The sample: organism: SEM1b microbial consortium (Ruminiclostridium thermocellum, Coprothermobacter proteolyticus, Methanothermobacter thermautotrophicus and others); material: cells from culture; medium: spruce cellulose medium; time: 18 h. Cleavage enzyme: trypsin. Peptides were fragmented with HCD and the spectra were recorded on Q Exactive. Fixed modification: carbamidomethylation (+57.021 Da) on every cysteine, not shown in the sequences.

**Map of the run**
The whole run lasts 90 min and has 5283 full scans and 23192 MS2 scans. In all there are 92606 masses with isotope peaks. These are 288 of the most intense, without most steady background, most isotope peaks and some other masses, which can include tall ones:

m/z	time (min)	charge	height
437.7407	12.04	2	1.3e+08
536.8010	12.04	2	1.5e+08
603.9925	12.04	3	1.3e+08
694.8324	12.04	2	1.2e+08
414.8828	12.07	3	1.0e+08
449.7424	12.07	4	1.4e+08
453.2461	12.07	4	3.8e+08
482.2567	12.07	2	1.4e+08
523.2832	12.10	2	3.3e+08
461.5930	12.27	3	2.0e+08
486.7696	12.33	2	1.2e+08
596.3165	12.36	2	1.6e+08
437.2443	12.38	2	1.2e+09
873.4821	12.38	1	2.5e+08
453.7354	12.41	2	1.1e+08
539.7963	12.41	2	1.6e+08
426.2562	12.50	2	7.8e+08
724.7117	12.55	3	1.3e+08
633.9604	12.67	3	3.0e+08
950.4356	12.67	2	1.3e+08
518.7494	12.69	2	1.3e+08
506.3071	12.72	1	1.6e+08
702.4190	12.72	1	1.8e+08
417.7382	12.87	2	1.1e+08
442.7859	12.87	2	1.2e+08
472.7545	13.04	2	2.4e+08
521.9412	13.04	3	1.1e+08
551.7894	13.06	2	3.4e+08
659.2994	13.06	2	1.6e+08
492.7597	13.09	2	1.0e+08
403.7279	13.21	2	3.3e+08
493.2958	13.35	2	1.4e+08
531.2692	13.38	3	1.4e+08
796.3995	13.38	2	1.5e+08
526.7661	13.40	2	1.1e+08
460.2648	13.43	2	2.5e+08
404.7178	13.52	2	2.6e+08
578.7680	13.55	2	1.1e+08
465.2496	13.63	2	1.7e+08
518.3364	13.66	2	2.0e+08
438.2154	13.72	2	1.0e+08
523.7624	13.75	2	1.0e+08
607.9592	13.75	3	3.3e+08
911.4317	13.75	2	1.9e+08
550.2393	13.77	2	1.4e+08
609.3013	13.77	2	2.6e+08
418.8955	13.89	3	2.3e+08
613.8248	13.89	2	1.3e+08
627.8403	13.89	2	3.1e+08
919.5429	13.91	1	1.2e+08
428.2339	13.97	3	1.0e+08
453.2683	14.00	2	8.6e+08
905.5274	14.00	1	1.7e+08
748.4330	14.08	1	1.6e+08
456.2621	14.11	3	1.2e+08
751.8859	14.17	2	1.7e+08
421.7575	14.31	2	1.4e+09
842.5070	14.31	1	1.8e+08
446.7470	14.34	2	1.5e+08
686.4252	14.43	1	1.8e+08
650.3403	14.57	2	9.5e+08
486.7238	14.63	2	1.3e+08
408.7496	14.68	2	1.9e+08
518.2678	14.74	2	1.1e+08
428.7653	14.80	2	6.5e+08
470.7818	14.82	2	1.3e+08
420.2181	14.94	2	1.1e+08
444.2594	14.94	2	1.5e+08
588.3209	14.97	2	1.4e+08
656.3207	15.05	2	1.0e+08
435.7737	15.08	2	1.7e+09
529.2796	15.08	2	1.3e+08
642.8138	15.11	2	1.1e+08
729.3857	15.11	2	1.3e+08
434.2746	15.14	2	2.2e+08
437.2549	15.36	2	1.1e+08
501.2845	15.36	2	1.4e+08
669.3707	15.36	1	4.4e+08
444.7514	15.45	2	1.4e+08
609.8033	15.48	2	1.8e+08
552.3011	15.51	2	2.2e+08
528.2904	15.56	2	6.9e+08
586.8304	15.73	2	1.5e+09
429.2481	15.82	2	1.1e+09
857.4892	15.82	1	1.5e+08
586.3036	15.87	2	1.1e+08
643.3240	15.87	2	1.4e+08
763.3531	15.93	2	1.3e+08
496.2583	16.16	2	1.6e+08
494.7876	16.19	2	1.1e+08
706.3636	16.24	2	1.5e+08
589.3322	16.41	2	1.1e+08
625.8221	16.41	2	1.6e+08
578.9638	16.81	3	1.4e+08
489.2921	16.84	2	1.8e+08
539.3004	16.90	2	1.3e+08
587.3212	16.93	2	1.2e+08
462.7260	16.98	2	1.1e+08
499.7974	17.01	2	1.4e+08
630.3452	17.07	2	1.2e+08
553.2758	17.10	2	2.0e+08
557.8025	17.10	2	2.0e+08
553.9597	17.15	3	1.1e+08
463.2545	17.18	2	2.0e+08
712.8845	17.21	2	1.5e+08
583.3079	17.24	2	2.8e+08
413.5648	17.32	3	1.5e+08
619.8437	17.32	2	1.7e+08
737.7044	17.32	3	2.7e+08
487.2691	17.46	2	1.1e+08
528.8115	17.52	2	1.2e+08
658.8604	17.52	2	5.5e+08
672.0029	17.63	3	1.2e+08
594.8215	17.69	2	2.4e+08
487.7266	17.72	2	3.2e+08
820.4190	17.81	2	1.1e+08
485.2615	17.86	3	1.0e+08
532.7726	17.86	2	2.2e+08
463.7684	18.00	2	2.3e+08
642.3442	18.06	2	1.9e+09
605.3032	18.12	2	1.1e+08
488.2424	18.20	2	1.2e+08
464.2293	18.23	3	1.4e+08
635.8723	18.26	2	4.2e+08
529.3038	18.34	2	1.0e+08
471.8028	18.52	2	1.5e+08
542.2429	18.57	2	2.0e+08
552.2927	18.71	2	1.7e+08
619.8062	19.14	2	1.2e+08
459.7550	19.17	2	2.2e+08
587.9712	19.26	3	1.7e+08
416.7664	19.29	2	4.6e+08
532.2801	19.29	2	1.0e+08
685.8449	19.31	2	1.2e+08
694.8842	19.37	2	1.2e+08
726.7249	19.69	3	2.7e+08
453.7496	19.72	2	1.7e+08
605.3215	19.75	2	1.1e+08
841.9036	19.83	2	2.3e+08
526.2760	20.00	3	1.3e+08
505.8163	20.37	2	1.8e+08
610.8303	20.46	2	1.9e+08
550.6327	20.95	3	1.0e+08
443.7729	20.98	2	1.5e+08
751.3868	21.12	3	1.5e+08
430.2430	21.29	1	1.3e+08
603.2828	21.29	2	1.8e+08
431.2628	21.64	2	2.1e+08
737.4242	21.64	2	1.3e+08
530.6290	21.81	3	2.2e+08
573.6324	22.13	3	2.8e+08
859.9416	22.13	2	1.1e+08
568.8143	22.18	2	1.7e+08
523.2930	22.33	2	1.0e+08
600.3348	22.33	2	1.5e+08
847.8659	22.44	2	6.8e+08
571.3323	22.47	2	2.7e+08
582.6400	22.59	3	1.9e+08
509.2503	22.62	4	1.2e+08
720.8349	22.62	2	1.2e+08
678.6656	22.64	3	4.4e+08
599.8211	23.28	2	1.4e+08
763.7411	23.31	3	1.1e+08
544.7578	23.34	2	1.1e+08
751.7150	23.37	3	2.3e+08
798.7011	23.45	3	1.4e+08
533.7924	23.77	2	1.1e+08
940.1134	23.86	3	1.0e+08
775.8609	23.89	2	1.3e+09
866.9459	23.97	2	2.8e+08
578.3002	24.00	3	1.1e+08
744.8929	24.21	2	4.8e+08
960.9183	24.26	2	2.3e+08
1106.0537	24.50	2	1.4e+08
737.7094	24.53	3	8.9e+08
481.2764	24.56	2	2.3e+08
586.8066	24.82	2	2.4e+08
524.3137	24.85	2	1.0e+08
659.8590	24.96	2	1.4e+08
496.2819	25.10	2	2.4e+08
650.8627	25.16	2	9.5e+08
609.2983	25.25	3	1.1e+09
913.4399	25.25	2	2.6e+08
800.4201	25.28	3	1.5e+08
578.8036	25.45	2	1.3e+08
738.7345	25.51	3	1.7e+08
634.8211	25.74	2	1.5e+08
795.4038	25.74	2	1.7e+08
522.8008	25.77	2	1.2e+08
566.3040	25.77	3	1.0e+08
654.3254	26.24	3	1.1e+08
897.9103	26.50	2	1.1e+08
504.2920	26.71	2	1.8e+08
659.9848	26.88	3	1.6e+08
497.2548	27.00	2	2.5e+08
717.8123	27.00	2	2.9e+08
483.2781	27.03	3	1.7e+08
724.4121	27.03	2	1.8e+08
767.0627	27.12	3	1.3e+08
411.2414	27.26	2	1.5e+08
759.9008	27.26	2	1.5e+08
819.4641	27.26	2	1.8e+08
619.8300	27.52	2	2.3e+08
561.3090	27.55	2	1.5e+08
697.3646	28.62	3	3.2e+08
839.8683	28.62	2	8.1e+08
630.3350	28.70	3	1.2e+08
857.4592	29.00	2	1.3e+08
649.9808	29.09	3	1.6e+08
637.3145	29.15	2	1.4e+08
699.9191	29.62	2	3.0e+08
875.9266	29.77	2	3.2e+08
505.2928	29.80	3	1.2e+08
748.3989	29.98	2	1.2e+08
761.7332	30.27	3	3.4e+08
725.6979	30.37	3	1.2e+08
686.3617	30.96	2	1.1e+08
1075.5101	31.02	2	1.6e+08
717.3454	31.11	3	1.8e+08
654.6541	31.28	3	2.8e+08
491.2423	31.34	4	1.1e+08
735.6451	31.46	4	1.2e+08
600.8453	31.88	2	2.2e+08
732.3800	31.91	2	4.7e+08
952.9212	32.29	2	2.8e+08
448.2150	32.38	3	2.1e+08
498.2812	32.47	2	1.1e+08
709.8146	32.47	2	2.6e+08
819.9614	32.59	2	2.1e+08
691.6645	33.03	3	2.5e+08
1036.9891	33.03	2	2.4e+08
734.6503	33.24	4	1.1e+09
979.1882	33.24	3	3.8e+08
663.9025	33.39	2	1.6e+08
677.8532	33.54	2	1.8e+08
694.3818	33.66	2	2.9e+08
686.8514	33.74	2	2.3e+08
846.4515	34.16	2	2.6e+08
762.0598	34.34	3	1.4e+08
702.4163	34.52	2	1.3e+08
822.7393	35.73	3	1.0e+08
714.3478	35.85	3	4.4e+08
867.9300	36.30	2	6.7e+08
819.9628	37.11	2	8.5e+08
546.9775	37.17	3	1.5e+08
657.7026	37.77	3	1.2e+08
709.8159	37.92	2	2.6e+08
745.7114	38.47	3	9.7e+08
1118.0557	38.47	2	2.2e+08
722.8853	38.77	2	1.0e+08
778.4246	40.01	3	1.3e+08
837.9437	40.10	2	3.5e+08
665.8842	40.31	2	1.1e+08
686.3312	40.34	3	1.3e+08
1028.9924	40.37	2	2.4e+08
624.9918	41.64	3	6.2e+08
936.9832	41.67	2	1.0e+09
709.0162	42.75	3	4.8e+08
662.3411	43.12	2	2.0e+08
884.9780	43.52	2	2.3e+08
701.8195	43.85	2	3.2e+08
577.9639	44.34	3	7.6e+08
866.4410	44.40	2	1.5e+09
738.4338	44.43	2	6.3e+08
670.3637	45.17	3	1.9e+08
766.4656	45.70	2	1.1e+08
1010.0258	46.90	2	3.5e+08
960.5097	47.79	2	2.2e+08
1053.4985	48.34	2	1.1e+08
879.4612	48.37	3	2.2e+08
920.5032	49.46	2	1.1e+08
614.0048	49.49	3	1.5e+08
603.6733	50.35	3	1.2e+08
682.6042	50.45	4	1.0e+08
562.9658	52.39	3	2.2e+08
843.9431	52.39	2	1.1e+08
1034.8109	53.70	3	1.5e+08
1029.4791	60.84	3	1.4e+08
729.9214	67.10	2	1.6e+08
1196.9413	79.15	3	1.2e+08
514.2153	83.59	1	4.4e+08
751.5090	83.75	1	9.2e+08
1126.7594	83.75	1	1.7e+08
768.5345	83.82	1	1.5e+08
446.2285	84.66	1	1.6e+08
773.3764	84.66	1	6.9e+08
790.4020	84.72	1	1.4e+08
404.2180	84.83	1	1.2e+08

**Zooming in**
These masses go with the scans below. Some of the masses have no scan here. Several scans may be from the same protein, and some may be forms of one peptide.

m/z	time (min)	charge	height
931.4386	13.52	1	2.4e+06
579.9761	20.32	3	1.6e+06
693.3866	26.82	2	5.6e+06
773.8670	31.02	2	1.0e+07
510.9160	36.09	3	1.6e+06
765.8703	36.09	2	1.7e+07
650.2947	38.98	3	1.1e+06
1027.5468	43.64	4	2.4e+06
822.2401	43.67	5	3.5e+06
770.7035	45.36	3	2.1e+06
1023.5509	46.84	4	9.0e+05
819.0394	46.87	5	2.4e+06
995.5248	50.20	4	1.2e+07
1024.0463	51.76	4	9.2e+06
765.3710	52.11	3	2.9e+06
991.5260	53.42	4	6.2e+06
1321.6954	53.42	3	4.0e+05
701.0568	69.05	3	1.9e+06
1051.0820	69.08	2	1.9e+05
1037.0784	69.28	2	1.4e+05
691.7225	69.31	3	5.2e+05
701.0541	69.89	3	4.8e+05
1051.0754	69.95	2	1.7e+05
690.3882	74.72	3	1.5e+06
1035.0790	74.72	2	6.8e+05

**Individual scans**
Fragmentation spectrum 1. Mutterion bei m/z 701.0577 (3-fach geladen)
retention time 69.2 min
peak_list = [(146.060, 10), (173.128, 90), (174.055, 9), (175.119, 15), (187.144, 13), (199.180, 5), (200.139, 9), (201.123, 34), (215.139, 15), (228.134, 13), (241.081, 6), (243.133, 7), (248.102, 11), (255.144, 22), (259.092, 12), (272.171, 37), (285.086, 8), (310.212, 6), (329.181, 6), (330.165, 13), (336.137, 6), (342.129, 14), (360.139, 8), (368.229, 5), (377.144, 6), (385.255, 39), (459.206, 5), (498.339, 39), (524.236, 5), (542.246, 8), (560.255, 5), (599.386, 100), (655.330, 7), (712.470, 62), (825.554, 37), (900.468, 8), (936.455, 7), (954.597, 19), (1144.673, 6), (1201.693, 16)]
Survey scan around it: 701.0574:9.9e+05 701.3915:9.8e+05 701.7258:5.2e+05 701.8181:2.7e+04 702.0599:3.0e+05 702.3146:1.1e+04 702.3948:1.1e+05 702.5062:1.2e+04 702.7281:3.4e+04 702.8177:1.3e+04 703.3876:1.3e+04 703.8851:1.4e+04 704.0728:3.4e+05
Peak assignments: 173.128 -> a2 | 201.123 -> b2 | 329.181 -> internal TLN | 330.165 -> b3 | 342.129 -> internal EET-H2O | 360.139 -> internal EET | 459.206 -> b4 | 542.246 -> b5-H2O | 560.255 -> b5 | 655.330 -> b6-H2O | 900.468 -> b8 | 1144.673 -> y9 | 1201.693 -> y10
ID: SIEETLNLGW(+31.99)ELLTILPK
Confidence in the match: outside chance, 30%
From: V-type ATP synthase beta chain (atpB, F4LR49, Tepidanaerobacter acetatoxydans), if the peptide is right

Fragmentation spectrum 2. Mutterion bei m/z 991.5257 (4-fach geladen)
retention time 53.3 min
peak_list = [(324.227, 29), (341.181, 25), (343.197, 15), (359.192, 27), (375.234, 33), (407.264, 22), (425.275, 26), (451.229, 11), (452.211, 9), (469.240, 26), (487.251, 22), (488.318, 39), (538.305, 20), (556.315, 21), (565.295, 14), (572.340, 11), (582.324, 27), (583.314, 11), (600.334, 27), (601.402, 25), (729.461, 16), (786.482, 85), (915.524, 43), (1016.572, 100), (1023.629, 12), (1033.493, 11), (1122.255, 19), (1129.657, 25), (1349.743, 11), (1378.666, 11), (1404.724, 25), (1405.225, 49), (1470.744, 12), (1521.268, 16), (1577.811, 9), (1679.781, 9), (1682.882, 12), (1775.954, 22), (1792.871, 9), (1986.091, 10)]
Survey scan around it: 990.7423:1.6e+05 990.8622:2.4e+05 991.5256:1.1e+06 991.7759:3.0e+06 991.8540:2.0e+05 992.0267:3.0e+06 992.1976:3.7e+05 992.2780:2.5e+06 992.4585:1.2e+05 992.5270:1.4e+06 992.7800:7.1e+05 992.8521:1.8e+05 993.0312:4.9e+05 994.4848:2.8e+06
Peak assignments: -
ID: no reliable match

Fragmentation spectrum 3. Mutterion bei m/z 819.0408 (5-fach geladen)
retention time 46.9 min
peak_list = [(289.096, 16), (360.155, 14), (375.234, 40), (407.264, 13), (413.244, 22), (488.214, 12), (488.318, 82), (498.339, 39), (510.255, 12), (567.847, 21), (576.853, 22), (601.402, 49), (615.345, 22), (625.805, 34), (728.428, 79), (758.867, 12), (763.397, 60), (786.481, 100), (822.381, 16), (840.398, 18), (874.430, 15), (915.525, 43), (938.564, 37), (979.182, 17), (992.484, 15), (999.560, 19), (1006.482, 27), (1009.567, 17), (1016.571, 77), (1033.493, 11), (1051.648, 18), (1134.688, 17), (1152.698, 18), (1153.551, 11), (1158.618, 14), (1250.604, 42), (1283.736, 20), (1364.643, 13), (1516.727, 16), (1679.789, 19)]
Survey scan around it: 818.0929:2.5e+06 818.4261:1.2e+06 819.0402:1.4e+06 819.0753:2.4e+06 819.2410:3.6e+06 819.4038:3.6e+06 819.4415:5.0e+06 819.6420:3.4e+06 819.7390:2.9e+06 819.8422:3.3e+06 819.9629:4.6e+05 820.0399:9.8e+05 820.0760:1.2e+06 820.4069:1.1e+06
Peak assignments: -
ID: no reliable match

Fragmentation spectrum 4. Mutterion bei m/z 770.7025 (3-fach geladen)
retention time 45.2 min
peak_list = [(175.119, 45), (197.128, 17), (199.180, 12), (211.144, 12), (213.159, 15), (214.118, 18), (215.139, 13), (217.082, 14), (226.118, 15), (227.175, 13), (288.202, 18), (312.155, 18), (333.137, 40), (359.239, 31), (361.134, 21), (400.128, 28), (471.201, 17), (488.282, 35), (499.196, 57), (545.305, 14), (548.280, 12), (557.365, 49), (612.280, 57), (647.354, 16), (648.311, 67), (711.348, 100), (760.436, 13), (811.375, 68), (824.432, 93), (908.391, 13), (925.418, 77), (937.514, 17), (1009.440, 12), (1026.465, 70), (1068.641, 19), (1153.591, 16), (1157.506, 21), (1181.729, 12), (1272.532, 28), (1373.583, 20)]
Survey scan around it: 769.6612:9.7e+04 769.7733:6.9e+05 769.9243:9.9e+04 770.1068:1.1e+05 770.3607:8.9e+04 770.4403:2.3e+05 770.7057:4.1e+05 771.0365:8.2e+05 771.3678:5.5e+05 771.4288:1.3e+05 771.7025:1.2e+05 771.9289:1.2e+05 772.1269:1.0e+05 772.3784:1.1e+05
Peak assignments: 175.119 -> y1 | 197.128 -> internal LT-H2O | 199.180 -> internal IL-CO | 213.159 -> internal VL | 215.139 -> internal LT | 217.082 -> internal TD | 227.175 -> internal IL | 288.202 -> y2 | 359.239 -> y3 | 400.128 -> b3 | 471.201 -> a4 | 488.282 -> y4 | 499.196 -> b4 | 548.280 -> b5-CH4SO | 612.280 -> b5 | 647.354 -> b6-CH4SO | 648.311 -> y5 | 711.348 -> b6 | 760.436 -> b7-CH4SO | 811.375 -> y6 | 824.432 -> b7 | 908.391 -> y7-NH3 | 925.418 -> y7 | 937.514 -> b8 | 1009.440 -> y8-NH3 | 1026.465 -> y8 | 1153.591 -> b10 | 1157.506 -> y9 | 1272.532 -> y10 | 1373.583 -> y11
ID: DM(+15.99)HVLVILTDMTNYCEALR
Confidence in the match: secure, 99%
From: V-type ATP synthase beta chain (atpB, F4LR49, Tepidanaerobacter acetatoxydans)

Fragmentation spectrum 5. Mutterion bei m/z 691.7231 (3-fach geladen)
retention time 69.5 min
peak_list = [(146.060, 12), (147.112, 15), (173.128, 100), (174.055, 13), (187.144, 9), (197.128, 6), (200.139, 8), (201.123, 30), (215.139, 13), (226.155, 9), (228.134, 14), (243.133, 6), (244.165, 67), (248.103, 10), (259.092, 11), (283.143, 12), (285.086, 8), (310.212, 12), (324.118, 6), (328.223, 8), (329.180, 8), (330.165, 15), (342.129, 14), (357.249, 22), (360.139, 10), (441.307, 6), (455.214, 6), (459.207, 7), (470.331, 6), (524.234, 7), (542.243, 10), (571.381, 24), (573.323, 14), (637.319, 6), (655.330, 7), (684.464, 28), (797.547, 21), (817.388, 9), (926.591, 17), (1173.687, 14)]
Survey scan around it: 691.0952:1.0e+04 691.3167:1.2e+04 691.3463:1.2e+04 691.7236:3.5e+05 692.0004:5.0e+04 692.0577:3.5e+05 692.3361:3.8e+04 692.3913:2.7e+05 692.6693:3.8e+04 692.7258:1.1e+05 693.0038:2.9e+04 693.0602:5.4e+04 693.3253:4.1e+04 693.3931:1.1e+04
Peak assignments: 147.112 -> y1 | 173.128 -> a2 | 187.144 -> internal TL-CO | 197.128 -> internal TL-H2O | 200.139 -> internal LN-CO | 201.123 -> b2 | 215.139 -> internal TL | 226.155 -> y2-H2O | 228.134 -> internal LN | 243.133 -> internal IE | 244.165 -> y2 | 248.103 -> internal GW(+3.99) | 259.092 -> internal EE | 310.212 -> internal LLT-H2O | 328.223 -> internal LLT | 329.180 -> internal TLN | 330.165 -> b3 | 342.129 -> internal EET-H2O | 357.249 -> y3 | 360.139 -> internal EET | 441.307 -> internal LLTI | 459.207 -> b4 | 470.331 -> y4 | 542.243 -> b5-H2O | 571.381 -> y5 | 655.330 -> b6-H2O | 684.464 -> y6 | 797.547 -> y7 | 926.591 -> y8 | 1173.687 -> y10
ID: SIEETLNLGW(+3.99)ELLTILPK
Confidence in the match: probable, 90%
From: V-type ATP synthase beta chain (atpB, F4LR49, Tepidanaerobacter acetatoxydans)

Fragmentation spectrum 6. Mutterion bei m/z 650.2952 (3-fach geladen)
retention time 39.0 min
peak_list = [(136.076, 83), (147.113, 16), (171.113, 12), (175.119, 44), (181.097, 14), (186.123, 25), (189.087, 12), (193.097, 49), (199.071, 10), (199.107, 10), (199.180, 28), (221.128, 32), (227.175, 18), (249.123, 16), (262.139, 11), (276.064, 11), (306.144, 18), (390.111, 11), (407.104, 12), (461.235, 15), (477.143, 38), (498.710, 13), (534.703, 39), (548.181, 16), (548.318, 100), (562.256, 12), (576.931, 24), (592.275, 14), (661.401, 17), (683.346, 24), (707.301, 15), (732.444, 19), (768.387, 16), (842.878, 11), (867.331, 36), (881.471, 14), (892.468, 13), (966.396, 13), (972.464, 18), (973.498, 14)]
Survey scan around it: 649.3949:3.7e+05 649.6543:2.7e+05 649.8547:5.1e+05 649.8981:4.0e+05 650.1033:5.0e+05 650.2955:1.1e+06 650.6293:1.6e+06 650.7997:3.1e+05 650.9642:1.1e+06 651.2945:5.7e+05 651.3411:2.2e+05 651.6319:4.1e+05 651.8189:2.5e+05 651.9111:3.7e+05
Peak assignments: 136.076 -> imm Y | 175.119 -> y1 | 193.097 -> a2 | 576.931 -> y14(3+) | 768.387 -> y6 | 881.471 -> y7
ID: GYPGYLYTDLSTIYER with a potassium ion in place of a proton (+37.956 Da) (unlocalised)
Confidence in the match: uncertain, 40%
From: V-type ATP synthase beta chain (atpB, F4LR49, Tepidanaerobacter acetatoxydans), if the peptide is right

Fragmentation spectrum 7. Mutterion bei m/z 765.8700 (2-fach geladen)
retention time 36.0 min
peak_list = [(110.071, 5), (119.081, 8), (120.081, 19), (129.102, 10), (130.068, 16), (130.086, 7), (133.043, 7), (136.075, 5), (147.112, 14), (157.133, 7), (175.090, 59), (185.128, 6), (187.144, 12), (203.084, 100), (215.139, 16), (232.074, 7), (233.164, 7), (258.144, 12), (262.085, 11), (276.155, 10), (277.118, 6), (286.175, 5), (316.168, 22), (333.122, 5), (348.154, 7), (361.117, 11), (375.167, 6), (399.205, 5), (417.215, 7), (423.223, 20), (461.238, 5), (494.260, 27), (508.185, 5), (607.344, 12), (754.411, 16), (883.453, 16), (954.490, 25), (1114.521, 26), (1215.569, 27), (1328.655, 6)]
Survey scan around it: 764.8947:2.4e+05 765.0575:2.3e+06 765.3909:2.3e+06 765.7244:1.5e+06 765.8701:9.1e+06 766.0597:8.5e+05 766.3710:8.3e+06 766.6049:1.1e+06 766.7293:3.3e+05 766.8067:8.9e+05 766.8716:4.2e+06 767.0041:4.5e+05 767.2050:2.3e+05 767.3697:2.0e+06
Peak assignments: 120.081 -> imm F | 129.102 -> y1-H2O | 130.086 -> y1-NH3 | 133.043 -> imm C(cam) | 147.112 -> y1 | 157.133 -> internal AL-CO | 175.090 -> a2 | 185.128 -> internal AL | 187.144 -> internal LT-CO | 203.084 -> b2 | 215.139 -> internal LT | 232.074 -> internal CA | 258.144 -> y2-H2O | 262.085 -> internal TC | 276.155 -> y2 | 277.118 -> internal EF | 286.175 -> internal ALT | 316.168 -> b3 | 333.122 -> internal TCA | 348.154 -> internal AEF | 361.117 -> internal CAE | 375.167 -> internal LTC | 399.205 -> b4-H2O | 417.215 -> b4 | 423.223 -> y3 | 461.238 -> internal AEFL | 494.260 -> y4 | 508.185 -> internal CAEF | 607.344 -> y5 | 754.411 -> y6 | 883.453 -> y7 | 954.490 -> y8 | 1114.521 -> y9 | 1215.569 -> y10 | 1328.655 -> y11
ID: MALTCAEFLAFEK
Confidence in the match: secure, 99%
From: V-type ATP synthase beta chain (atpB, F4LR49, Tepidanaerobacter acetatoxydans)

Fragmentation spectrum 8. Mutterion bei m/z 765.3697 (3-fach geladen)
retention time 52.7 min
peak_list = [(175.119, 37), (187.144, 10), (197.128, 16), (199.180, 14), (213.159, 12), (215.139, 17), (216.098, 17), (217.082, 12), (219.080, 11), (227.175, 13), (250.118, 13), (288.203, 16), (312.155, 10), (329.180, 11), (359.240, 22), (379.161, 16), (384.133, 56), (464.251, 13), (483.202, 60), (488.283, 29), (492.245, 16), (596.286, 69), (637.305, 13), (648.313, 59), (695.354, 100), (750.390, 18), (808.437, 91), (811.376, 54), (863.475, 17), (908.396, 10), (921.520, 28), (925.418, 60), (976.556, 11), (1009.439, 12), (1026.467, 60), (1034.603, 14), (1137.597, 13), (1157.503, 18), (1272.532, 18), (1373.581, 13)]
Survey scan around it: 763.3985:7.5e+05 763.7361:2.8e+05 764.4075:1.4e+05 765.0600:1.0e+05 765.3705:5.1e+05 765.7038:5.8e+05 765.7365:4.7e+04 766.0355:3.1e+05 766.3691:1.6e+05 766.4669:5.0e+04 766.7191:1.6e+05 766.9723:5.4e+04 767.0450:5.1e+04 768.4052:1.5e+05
Compared with scan 4, the neutral mass is about 16.00 Da lighter. The peaks in common include that scan's y4, y5, y6, y7, y8, y9, y10 and y11. Moved by the same mass: that scan's b3 to 384.133, b4 to 483.202, b5 to 596.286, b6 to 695.354, b7 to 808.437.
Peak assignments: 175.119 -> y1 | 199.180 -> internal IL-CO | 213.159 -> internal VL | 216.098 -> internal TN | 217.082 -> internal TD | 219.080 -> a2 | 227.175 -> internal IL | 288.203 -> y2 | 359.240 -> y3 | 379.161 -> internal TNY | 384.133 -> b3 | 483.202 -> b4 | 488.283 -> y4 | 596.286 -> b5 | 648.313 -> y5 | 695.354 -> b6 | 808.437 -> b7 | 811.376 -> y6 | 908.396 -> y7-NH3 | 921.520 -> b8 | 925.418 -> y7 | 1009.439 -> y8-NH3 | 1026.467 -> y8 | 1137.597 -> b10 | 1157.503 -> y9 | 1272.532 -> y10 | 1373.581 -> y11
ID: DMHVLVILTDMTNYCEALR
Confidence in the match: secure, 99%
From: V-type ATP synthase beta chain (atpB, F4LR49, Tepidanaerobacter acetatoxydans)
Likely also present: ITNYLPSGENTEILLDMMIK (3+), giving 215.139 -> b2 | 329.180 -> b3 | 492.245 -> b4 | 637.305 -> y5 | 750.390 -> y6 | 863.475 -> y7 | 976.556 -> y8

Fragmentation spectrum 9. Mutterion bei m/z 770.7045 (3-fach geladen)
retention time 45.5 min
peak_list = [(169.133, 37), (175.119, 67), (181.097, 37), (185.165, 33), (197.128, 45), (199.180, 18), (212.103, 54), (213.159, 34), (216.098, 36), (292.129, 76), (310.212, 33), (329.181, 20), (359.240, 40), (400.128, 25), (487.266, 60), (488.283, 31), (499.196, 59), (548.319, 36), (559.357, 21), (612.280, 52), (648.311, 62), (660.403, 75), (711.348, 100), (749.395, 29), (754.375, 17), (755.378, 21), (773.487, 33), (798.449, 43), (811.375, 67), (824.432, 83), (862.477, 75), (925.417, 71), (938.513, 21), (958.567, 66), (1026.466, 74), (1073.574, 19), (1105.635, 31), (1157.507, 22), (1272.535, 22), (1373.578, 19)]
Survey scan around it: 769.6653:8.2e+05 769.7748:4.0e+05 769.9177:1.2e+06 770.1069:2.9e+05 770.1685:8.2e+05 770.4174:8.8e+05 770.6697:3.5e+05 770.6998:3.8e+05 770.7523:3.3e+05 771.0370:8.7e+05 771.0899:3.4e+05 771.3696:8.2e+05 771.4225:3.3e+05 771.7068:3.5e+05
Same precursor as scan 4 and at about the same time. Shared peaks include scan 4's y4, y5, y6, y7, y8, y9, y10 and y11.
Peak assignments: 175.119 -> y1 | 216.098 -> internal TN | 359.240 -> y3 | 400.128 -> b3 | 488.283 -> y4 | 499.196 -> b4 | 612.280 -> b5 | 648.311 -> y5 | 711.348 -> b6 | 811.375 -> y6 | 824.432 -> b7 | 925.417 -> y7 | 1026.466 -> y8 | 1157.507 -> y9 | 1272.535 -> y10 | 1373.578 -> y11
ID: DM(+15.99)HVLVILTDMTNYCEALR
Confidence in the match: secure, 99%
From: V-type ATP synthase beta chain (atpB, F4LR49, Tepidanaerobacter acetatoxydans)
Likely also present: VIVAHDNIPNMFGQITSLIAR (3+), giving 213.159 -> b2 | 559.357 -> y5 | 660.403 -> y6 | 749.395 -> b7 | 773.487 -> y7 | 862.477 -> b8 | 958.567 -> y9 | 1073.574 -> b10 | 1105.635 -> y10

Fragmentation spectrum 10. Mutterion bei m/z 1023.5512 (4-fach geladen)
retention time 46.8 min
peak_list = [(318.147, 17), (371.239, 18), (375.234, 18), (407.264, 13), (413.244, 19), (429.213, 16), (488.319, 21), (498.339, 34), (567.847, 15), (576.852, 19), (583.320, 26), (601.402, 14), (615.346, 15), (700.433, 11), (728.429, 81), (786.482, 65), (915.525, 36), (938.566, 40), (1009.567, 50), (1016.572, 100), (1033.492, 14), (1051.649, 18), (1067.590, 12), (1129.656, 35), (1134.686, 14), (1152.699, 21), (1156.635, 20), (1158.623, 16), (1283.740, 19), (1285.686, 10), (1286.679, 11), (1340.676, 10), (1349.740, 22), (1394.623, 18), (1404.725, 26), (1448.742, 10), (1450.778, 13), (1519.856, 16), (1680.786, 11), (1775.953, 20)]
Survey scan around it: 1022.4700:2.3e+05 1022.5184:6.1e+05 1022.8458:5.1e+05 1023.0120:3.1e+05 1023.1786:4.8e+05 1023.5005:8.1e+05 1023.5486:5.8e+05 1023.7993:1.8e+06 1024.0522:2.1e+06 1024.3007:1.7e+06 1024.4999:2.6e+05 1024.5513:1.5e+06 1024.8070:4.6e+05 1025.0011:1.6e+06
Peak assignments: -
ID: none found

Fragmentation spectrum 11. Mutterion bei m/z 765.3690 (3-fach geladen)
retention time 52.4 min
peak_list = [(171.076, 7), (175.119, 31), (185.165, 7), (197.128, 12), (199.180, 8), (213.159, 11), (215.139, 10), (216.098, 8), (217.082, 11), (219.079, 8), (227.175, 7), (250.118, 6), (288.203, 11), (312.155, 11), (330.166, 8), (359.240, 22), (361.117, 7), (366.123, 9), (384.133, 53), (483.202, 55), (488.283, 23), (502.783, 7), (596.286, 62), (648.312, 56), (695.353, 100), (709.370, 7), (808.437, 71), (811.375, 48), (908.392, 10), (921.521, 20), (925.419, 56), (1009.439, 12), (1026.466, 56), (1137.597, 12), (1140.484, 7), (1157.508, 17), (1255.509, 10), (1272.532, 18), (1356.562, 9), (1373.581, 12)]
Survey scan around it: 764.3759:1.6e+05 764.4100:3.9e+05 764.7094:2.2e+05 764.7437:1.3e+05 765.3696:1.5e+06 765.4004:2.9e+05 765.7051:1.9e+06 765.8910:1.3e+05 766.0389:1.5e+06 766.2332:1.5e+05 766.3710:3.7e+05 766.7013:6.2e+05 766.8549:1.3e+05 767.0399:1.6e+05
Same precursor as scan 8 and at about the same time. Shared peaks include that scan's y4, y5, y6, y7, y8, y9, y10 and y11.
Peak assignments: 175.119 -> y1 | 185.165 -> internal VL-CO | 197.128 -> internal LT-H2O | 199.180 -> internal IL-CO | 213.159 -> internal VL | 215.139 -> internal LT | 216.098 -> internal TN | 217.082 -> internal TD | 219.079 -> a2 | 227.175 -> internal IL | 288.203 -> y2 | 312.155 -> internal LTD-H2O | 330.166 -> internal LTD | 359.240 -> y3 | 361.117 -> internal CEA | 366.123 -> b3-H2O | 384.133 -> b3 | 483.202 -> b4 | 488.283 -> y4 | 502.783 -> b9-H2O(2+) | 596.286 -> b5 | 648.312 -> y5 | 695.353 -> b6 | 808.437 -> b7 | 811.375 -> y6 | 908.392 -> y7-NH3 | 921.521 -> b8 | 925.419 -> y7 | 1009.439 -> y8-NH3 | 1026.466 -> y8 | 1137.597 -> b10 | 1140.484 -> y9-NH3 | 1157.508 -> y9 | 1255.509 -> y10-NH3 | 1272.532 -> y10 | 1356.562 -> y11-NH3 | 1373.581 -> y11
ID: DMHVLVILTDMTNYCEALR
Confidence in the match: secure, 99%
From: V-type ATP synthase beta chain (atpB, F4LR49, Tepidanaerobacter acetatoxydans)

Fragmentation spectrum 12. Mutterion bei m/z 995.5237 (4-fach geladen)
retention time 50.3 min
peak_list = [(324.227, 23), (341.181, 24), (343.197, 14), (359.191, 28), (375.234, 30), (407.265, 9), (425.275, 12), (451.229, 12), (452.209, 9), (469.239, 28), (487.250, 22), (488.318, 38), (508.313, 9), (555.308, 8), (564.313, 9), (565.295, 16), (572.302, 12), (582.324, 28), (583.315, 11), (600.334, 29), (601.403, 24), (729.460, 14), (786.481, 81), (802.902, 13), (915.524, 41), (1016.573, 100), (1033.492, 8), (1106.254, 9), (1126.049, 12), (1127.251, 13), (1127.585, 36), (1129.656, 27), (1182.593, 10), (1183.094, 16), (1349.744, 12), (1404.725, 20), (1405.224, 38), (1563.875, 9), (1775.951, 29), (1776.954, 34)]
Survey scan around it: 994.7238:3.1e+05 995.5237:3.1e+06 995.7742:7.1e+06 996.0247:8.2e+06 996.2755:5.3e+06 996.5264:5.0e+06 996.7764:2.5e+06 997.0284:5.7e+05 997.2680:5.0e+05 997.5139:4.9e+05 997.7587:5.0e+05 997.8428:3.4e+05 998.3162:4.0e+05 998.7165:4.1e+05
Peak assignments: -
ID: no peptide assigned

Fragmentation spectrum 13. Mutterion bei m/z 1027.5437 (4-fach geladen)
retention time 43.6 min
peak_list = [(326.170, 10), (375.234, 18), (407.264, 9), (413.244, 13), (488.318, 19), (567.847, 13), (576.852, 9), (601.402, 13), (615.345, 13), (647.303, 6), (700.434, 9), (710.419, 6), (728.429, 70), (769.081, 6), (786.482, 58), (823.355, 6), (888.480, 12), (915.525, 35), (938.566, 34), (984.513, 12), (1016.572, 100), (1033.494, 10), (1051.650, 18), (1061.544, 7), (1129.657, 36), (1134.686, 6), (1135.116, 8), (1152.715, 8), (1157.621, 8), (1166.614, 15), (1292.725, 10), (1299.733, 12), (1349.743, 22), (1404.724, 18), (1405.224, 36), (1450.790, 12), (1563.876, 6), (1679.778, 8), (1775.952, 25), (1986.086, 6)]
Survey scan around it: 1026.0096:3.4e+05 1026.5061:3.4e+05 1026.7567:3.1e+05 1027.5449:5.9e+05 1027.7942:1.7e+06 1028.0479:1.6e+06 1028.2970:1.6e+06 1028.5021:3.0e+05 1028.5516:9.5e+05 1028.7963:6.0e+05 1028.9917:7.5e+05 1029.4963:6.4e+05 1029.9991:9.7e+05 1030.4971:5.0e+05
Peak assignments: -
ID: unknown

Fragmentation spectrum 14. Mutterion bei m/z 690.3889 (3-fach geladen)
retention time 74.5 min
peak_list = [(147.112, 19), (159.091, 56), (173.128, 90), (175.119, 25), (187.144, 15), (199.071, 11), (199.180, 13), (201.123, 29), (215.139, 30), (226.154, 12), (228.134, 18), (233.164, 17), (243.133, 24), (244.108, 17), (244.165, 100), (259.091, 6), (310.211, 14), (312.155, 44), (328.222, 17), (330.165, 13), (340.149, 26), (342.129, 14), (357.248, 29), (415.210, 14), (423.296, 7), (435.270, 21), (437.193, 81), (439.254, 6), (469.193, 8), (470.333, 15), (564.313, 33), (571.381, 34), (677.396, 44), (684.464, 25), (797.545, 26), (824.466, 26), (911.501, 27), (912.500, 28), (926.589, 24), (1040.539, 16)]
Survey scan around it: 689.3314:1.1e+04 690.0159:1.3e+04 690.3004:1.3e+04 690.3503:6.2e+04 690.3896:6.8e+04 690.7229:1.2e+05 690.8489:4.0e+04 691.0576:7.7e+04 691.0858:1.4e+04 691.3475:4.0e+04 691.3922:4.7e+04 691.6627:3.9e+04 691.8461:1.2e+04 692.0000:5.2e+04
Compared with scan 5, this peptide measures about 4.00 Da lighter. Shared peaks include scan 5's y1, y2, y3, y4, y5, y6, y7 and y8.
Peak assignments: 147.112 -> y1 | 159.091 -> imm W | 173.128 -> a2 | 187.144 -> internal TL-CO | 201.123 -> b2 | 215.139 -> internal TL | 226.154 -> y2-H2O | 228.134 -> internal LN | 243.133 -> internal IE | 244.108 -> internal GW | 244.165 -> y2 | 259.091 -> internal EE | 310.211 -> internal LLT-H2O | 312.155 -> b3-H2O | 328.222 -> internal LLT | 330.165 -> b3 | 357.248 -> y3 | 470.333 -> y4 | 571.381 -> y5 | 684.464 -> y6 | 797.545 -> y7 | 926.589 -> y8
ID: SIEETLNLGWELLTILPK
Confidence in the match: secure, 99%
From: V-type ATP synthase beta chain (atpB, F4LR49, Tepidanaerobacter acetatoxydans)

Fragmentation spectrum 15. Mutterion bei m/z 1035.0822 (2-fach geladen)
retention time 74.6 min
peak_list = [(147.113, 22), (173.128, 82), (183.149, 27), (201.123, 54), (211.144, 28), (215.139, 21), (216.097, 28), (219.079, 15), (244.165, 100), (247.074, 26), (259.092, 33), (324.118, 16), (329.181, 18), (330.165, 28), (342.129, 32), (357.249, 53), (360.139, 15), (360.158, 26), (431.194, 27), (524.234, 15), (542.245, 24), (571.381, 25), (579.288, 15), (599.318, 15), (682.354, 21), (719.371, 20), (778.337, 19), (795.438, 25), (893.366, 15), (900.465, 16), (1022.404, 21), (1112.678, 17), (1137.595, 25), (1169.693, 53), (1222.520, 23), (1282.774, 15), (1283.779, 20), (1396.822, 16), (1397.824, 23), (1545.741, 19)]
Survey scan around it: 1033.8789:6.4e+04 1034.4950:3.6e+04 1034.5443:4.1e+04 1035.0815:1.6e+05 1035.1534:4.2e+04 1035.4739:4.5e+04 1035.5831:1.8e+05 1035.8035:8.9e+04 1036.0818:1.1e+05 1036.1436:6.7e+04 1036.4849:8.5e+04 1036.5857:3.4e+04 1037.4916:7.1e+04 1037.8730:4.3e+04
The same neutral mass as scan 14, in a different charge state and at about the same time. The peaks in common include scan 14's b2, b3, y1, y2, y3 and y5.
Peak assignments: 147.113 -> y1 | 173.128 -> a2 | 183.149 -> internal LP-CO | 201.123 -> b2 | 211.144 -> internal LP | 215.139 -> internal TL | 244.165 -> y2 | 259.092 -> internal EE | 329.181 -> internal TLN | 330.165 -> b3 | 342.129 -> internal EET-H2O | 357.249 -> y3 | 360.139 -> internal EET | 542.245 -> b5-H2O | 571.381 -> y5 | 900.465 -> b8 | 1112.678 -> y9 | 1169.693 -> y10 | 1282.774 -> y11 | 1283.779 -> y11 13C | 1396.822 -> y12 | 1397.824 -> y12 13C
ID: SIEETLNLGWELLTILPK
Confidence in the match: secure, 99%
From: V-type ATP synthase beta chain (atpB, F4LR49, Tepidanaerobacter acetatoxydans)

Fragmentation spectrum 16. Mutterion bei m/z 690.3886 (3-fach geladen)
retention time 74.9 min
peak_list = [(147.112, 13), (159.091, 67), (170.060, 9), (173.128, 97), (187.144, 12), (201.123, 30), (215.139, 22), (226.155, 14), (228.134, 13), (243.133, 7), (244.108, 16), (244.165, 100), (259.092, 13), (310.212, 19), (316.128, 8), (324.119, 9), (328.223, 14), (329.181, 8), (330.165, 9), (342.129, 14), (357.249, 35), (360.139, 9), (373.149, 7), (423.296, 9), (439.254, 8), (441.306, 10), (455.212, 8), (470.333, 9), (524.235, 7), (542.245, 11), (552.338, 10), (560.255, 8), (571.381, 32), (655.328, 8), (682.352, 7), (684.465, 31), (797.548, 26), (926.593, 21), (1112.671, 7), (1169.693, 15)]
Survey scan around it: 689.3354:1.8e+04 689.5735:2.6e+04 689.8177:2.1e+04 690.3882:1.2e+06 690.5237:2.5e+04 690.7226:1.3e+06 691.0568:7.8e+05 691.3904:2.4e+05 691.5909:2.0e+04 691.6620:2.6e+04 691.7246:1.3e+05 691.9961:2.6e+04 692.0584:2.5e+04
Same precursor as scan 14 and at about the same time. Shared peaks include scan 14's y1, y2, y3, y4, y5, y6, y7 and y8.
Peak assignments: 147.112 -> y1 | 159.091 -> imm W | 173.128 -> a2 | 187.144 -> internal TL-CO | 201.123 -> b2 | 215.139 -> internal TL | 226.155 -> y2-H2O | 228.134 -> internal LN | 243.133 -> internal IE | 244.108 -> internal GW | 244.165 -> y2 | 259.092 -> internal EE | 310.212 -> internal LLT-H2O | 316.128 -> internal WE | 328.223 -> internal LLT | 329.181 -> internal TLN | 330.165 -> b3 | 342.129 -> internal EET-H2O | 357.249 -> y3 | 360.139 -> internal EET | 373.149 -> internal GWE | 441.306 -> internal LLTI | 470.333 -> y4 | 542.245 -> b5-H2O | 560.255 -> b5 | 571.381 -> y5 | 655.328 -> b6-H2O | 684.465 -> y6 | 797.548 -> y7 | 926.593 -> y8 | 1112.671 -> y9 | 1169.693 -> y10
ID: SIEETLNLGWELLTILPK
Confidence in the match: secure, 99%
From: V-type ATP synthase beta chain (atpB, F4LR49, Tepidanaerobacter acetatoxydans)

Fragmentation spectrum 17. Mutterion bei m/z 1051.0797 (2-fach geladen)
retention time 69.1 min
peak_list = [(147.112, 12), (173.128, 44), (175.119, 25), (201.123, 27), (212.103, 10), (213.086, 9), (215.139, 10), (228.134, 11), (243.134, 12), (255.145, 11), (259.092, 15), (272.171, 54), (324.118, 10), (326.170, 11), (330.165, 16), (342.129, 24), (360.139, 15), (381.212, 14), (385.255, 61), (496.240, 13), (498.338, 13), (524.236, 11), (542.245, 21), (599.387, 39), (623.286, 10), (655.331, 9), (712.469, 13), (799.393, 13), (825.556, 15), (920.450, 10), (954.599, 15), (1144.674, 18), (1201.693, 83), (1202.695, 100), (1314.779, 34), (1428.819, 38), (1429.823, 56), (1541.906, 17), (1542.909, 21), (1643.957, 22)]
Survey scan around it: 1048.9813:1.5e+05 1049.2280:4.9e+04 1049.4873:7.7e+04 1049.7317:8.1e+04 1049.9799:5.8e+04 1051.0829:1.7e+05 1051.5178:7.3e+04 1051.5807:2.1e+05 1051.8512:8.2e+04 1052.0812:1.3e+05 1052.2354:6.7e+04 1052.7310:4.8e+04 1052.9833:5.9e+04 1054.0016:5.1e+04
Peak assignments: 147.112 -> y1 | 173.128 -> a2 | 201.123 -> b2 | 330.165 -> b3 | 542.245 -> b5-H2O | 655.331 -> b6-H2O | 1144.674 -> y9 | 1201.693 -> y10 | 1202.695 -> y10 13C | 1314.779 -> y11 | 1428.819 -> y12 | 1429.823 -> y12 13C | 1541.906 -> y13 | 1542.909 -> y13 13C
ID: SIEETLNLGW(+31.99)ELLTILPK
Confidence in the match: outside chance, 35%
From: V-type ATP synthase beta chain (atpB, F4LR49, Tepidanaerobacter acetatoxydans), if the peptide is right

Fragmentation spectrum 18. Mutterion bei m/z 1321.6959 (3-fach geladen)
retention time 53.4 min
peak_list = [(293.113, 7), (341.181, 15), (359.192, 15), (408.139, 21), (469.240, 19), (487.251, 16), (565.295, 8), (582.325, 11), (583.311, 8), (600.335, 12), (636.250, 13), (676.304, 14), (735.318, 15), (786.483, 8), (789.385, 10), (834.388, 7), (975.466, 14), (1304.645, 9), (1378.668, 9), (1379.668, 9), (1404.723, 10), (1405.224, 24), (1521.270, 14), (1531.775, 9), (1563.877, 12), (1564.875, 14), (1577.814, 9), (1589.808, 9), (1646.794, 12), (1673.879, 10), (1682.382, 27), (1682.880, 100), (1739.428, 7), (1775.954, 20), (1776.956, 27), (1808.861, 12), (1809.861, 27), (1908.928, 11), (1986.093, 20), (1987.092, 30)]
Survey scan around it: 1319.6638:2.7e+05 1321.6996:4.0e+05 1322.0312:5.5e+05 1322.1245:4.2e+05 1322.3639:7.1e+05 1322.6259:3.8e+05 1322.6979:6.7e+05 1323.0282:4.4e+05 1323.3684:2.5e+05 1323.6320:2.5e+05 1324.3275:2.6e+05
Peak assignments: -
ID: no peptide assigned

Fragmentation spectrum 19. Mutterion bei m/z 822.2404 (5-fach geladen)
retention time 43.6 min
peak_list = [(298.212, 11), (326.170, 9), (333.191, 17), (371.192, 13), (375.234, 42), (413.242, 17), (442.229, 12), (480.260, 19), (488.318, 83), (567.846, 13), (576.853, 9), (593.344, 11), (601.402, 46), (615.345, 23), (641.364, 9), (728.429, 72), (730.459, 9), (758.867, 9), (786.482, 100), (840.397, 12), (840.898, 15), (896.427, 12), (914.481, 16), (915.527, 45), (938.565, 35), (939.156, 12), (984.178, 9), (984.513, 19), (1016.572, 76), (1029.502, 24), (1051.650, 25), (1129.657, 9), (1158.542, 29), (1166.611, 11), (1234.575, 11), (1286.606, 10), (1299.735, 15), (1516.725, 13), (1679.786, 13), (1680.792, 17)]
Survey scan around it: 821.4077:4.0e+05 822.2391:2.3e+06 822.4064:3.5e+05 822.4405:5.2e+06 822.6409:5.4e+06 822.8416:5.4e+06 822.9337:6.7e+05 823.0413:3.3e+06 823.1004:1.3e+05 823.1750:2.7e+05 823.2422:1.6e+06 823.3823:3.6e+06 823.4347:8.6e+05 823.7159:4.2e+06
Peak assignments: -
ID: none found

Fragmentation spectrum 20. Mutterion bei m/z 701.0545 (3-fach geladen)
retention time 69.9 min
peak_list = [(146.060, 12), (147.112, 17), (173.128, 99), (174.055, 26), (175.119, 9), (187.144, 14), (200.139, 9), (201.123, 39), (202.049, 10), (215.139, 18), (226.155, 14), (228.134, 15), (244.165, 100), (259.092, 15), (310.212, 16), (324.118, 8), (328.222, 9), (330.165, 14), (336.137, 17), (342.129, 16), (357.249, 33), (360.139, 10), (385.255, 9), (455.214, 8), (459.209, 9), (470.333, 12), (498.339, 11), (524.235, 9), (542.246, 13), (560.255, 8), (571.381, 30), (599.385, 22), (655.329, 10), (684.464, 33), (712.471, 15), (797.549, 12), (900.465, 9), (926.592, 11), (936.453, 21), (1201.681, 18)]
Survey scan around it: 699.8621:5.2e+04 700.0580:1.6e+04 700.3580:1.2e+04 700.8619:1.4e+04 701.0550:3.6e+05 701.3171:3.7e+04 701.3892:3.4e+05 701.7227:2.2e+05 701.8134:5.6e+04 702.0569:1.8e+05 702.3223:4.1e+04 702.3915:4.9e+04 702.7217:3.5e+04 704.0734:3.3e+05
Compared with scan 15, the neutral mass is about 31.99 Da heavier. Recurring here: that scan's b2, b3, b8, y1, y2, y3 and y5. Shifted by that mass: that scan's y10 to 1201.681.
Peak assignments: 147.112 -> y1 | 173.128 -> a2 | 187.144 -> internal TL-CO | 200.139 -> internal LN-CO | 201.123 -> b2 | 215.139 -> internal TL | 226.155 -> y2-H2O | 228.134 -> internal LN | 244.165 -> y2 | 259.092 -> internal EE | 310.212 -> internal LLT-H2O | 328.222 -> internal LLT | 330.165 -> b3 | 342.129 -> internal EET-H2O | 357.249 -> y3 | 360.139 -> internal EET | 459.209 -> b4 | 470.333 -> y4 | 542.246 -> b5-H2O | 560.255 -> b5 | 571.381 -> y5 | 655.329 -> b6-H2O | 684.464 -> y6 | 797.549 -> y7 | 900.465 -> b8 | 926.592 -> y8 | 1201.681 -> y10
ID: SIEETLNLGW(+31.99)ELLTILPK
Confidence in the match: probable, 90%
From: V-type ATP synthase beta chain (atpB, F4LR49, Tepidanaerobacter acetatoxydans)

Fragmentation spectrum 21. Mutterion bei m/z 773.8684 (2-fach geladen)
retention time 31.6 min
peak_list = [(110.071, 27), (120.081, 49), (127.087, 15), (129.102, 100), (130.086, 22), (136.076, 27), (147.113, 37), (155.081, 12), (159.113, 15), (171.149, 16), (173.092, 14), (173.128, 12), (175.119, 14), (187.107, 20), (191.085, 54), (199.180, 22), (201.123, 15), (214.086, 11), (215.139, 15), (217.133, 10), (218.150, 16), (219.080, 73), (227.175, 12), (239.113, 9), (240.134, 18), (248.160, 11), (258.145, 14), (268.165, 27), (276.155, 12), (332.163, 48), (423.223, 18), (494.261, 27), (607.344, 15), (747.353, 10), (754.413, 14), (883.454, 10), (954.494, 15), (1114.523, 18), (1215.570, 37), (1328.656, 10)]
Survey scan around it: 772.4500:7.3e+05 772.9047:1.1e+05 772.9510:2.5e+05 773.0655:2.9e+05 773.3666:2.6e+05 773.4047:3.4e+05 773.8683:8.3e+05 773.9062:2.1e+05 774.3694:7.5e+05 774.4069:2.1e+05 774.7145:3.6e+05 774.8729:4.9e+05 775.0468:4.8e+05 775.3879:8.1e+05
Against scan 7, the neutral mass is about 16.00 Da heavier. Recurring here: scan 7's y4, y5, y6, y7, y8, y9, y10 and y11. Moved by the same mass: scan 7's b2 to 219.080, b3 to 332.163.
Peak assignments: 120.081 -> imm F | 129.102 -> y1-H2O | 130.086 -> y1-NH3 | 147.113 -> y1 | 155.081 -> b2-CH4SO | 191.085 -> a2 | 215.139 -> internal LT | 219.080 -> b2 | 258.145 -> y2-H2O | 268.165 -> b3-CH4SO | 276.155 -> y2 | 332.163 -> b3 | 423.223 -> y3 | 494.261 -> y4 | 607.344 -> y5 | 754.413 -> y6 | 883.454 -> y7 | 954.494 -> y8 | 1114.523 -> y9 | 1215.570 -> y10 | 1328.656 -> y11
ID: M(+15.99)ALTCAEFLAFEK
Confidence in the match: secure, 99%
From: V-type ATP synthase beta chain (atpB, F4LR49, Tepidanaerobacter acetatoxydans)

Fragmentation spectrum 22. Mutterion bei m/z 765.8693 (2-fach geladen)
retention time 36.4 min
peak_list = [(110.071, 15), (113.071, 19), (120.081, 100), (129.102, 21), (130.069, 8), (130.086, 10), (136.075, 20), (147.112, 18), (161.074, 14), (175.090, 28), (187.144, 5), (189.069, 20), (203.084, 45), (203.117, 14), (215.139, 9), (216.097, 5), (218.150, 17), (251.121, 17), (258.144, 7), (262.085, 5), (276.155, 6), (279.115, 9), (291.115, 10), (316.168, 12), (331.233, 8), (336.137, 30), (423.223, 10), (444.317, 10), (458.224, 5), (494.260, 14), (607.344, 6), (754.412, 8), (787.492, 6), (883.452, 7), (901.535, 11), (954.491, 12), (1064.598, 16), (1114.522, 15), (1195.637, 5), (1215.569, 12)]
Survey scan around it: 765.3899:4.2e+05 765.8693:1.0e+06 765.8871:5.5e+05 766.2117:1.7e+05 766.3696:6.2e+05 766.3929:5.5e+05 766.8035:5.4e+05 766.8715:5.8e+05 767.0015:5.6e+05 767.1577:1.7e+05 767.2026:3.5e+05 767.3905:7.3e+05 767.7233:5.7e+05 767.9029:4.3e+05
Same precursor as scan 7 and at about the same time. Shared peaks include that scan's y3, y4, y5, y6, y7, y8, y9 and y10.
Peak assignments: 120.081 -> imm F | 129.102 -> y1-H2O | 130.086 -> y1-NH3 | 147.112 -> y1 | 175.090 -> a2 | 187.144 -> internal LT-CO | 203.084 -> b2 | 215.139 -> internal LT | 258.144 -> y2-H2O | 262.085 -> internal TC | 276.155 -> y2 | 316.168 -> b3 | 423.223 -> y3 | 494.260 -> y4 | 607.344 -> y5 | 754.412 -> y6 | 883.452 -> y7 | 954.491 -> y8 | 1114.522 -> y9 | 1215.569 -> y10
ID: MALTCAEFLAFEK
Confidence in the match: secure, 99%
From: V-type ATP synthase beta chain (atpB, F4LR49, Tepidanaerobacter acetatoxydans)

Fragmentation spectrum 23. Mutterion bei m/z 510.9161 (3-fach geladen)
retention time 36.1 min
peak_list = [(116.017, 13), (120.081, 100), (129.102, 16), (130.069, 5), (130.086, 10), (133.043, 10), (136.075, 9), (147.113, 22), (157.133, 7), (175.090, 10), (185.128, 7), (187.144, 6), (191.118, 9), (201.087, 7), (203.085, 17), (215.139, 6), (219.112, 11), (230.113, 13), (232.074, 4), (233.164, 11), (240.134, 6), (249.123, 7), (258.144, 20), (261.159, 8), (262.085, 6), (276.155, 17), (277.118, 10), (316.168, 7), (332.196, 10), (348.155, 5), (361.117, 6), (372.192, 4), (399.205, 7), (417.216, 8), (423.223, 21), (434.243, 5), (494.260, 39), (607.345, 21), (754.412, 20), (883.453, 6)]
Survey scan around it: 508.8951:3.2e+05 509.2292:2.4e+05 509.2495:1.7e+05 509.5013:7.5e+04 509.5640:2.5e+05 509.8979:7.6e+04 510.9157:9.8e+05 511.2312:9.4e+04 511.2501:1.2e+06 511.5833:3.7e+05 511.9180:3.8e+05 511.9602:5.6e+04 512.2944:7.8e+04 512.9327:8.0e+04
Same neutral mass as scan 7, in a different charge state and at about the same time. The peaks in common include scan 7's b4, y1, y2, y3, y4, y5, y6 and y7.
Peak assignments: 120.081 -> imm F | 129.102 -> y1-H2O | 130.069 -> y2-NH3(2+) | 130.086 -> y1-NH3 | 133.043 -> imm C(cam) | 147.113 -> y1 | 157.133 -> internal AL-CO | 175.090 -> a2 | 185.128 -> internal AL | 187.144 -> internal LT-CO | 191.118 -> internal AF-CO | 201.087 -> internal AE | 203.085 -> b2 | 215.139 -> internal LT | 219.112 -> internal AF | 232.074 -> internal CA | 233.164 -> internal FL-CO | 249.123 -> internal EF-CO | 258.144 -> y2-H2O | 261.159 -> internal FL | 262.085 -> internal TC | 276.155 -> y2 | 277.118 -> internal EF | 316.168 -> b3 | 332.196 -> internal FLA | 348.155 -> internal AEF | 361.117 -> internal CAE | 399.205 -> b4-H2O | 417.216 -> b4 | 423.223 -> y3 | 494.260 -> y4 | 607.345 -> y5 | 754.412 -> y6 | 883.453 -> y7
ID: MALTCAEFLAFEK
Confidence in the match: secure, 99%
From: V-type ATP synthase beta chain (atpB, F4LR49, Tepidanaerobacter acetatoxydans)

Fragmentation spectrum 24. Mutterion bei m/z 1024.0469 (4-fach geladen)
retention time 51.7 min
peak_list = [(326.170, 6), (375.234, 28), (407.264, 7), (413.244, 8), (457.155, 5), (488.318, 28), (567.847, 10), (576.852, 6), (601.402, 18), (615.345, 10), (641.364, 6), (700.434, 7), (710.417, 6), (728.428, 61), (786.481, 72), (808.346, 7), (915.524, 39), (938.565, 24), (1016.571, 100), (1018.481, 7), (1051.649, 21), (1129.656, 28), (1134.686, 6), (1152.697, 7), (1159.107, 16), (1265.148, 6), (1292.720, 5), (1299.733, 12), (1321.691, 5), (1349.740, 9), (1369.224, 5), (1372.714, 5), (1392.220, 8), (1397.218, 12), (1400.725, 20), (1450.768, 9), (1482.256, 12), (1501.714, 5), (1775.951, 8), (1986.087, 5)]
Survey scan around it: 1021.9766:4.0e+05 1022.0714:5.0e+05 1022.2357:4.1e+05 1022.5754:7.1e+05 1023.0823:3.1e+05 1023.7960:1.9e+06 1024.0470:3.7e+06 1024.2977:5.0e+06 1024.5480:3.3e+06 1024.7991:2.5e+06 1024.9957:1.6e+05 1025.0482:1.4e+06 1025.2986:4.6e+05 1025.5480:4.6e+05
Peak assignments: 326.170 -> internal IPD | 375.234 -> y3 | 413.244 -> b8(2+) | 457.155 -> internal PEDD | 488.318 -> y4 | 567.847 -> b11-H2O(2+) | 576.852 -> b11(2+) | 615.345 -> b6 | 641.364 -> b12-H2O(2+) | 700.434 -> a7 | 710.417 -> b7-H2O | 728.428 -> b7 | 938.565 -> b9 | 1051.649 -> b10 | 1134.686 -> b11-H2O | 1152.697 -> b11 | 1299.733 -> b12
ID: KGSITQIPILTM(+15.99)PEDDKTHPIPDLTGYITEGQVILSR
Confidence in the match: probable, 90%
From: V-type ATP synthase beta chain (atpB, F4LR49, Tepidanaerobacter acetatoxydans)

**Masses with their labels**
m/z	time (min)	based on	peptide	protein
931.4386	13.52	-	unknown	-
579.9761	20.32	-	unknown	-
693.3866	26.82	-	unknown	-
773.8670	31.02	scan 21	M(+15.99)ALTCAEFLAFEK	atpB
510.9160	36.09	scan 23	MALTCAEFLAFEK	atpB
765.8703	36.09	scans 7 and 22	MALTCAEFLAFEK	atpB
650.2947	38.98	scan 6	GYPGYLYTDLSTIYER, carrying a potassium ion in place of a proton (+37.956 Da) at an undetermined site (only a guess)	atpB, if the peptide is right
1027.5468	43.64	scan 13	unknown	-
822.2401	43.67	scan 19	unknown	-
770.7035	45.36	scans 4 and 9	DM(+15.99)HVLVILTDMTNYCEALR	atpB
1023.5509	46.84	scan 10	unknown	-
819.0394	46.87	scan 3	unknown	-
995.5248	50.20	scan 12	unknown	-
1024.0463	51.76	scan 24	KGSITQIPILTM(+15.99)PEDDKTHPIPDLTGYITEGQVILSR	atpB
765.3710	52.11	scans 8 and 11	DMHVLVILTDMTNYCEALR	atpB
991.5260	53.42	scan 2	unknown	-
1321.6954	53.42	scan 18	unknown	-
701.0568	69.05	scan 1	SIEETLNLGW(+31.99)ELLTILPK (only a guess)	atpB, if the peptide is right
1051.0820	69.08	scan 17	SIEETLNLGW(+31.99)ELLTILPK (only a guess)	atpB, if the peptide is right
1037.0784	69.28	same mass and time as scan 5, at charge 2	SIEETLNLGW(+3.99)ELLTILPK	atpB
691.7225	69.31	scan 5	SIEETLNLGW(+3.99)ELLTILPK	atpB
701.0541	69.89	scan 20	SIEETLNLGW(+31.99)ELLTILPK	atpB
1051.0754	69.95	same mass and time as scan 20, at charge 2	SIEETLNLGW(+31.99)ELLTILPK	atpB
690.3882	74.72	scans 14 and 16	SIEETLNLGWELLTILPK	atpB
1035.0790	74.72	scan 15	SIEETLNLGWELLTILPK	atpB

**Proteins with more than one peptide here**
- Scans 4, 5, 7, 8, 9, 11, 14, 15, 16, 20, 21, 22, 23 and 24: 4 peptides of V-type ATP synthase beta chain (atpB, F4LR49, Tepidanaerobacter acetatoxydans). These scans cover residues 227-258, 295-331 and 422-439 of its 460 residues. Scans 1, 6 and 17 may belong here too.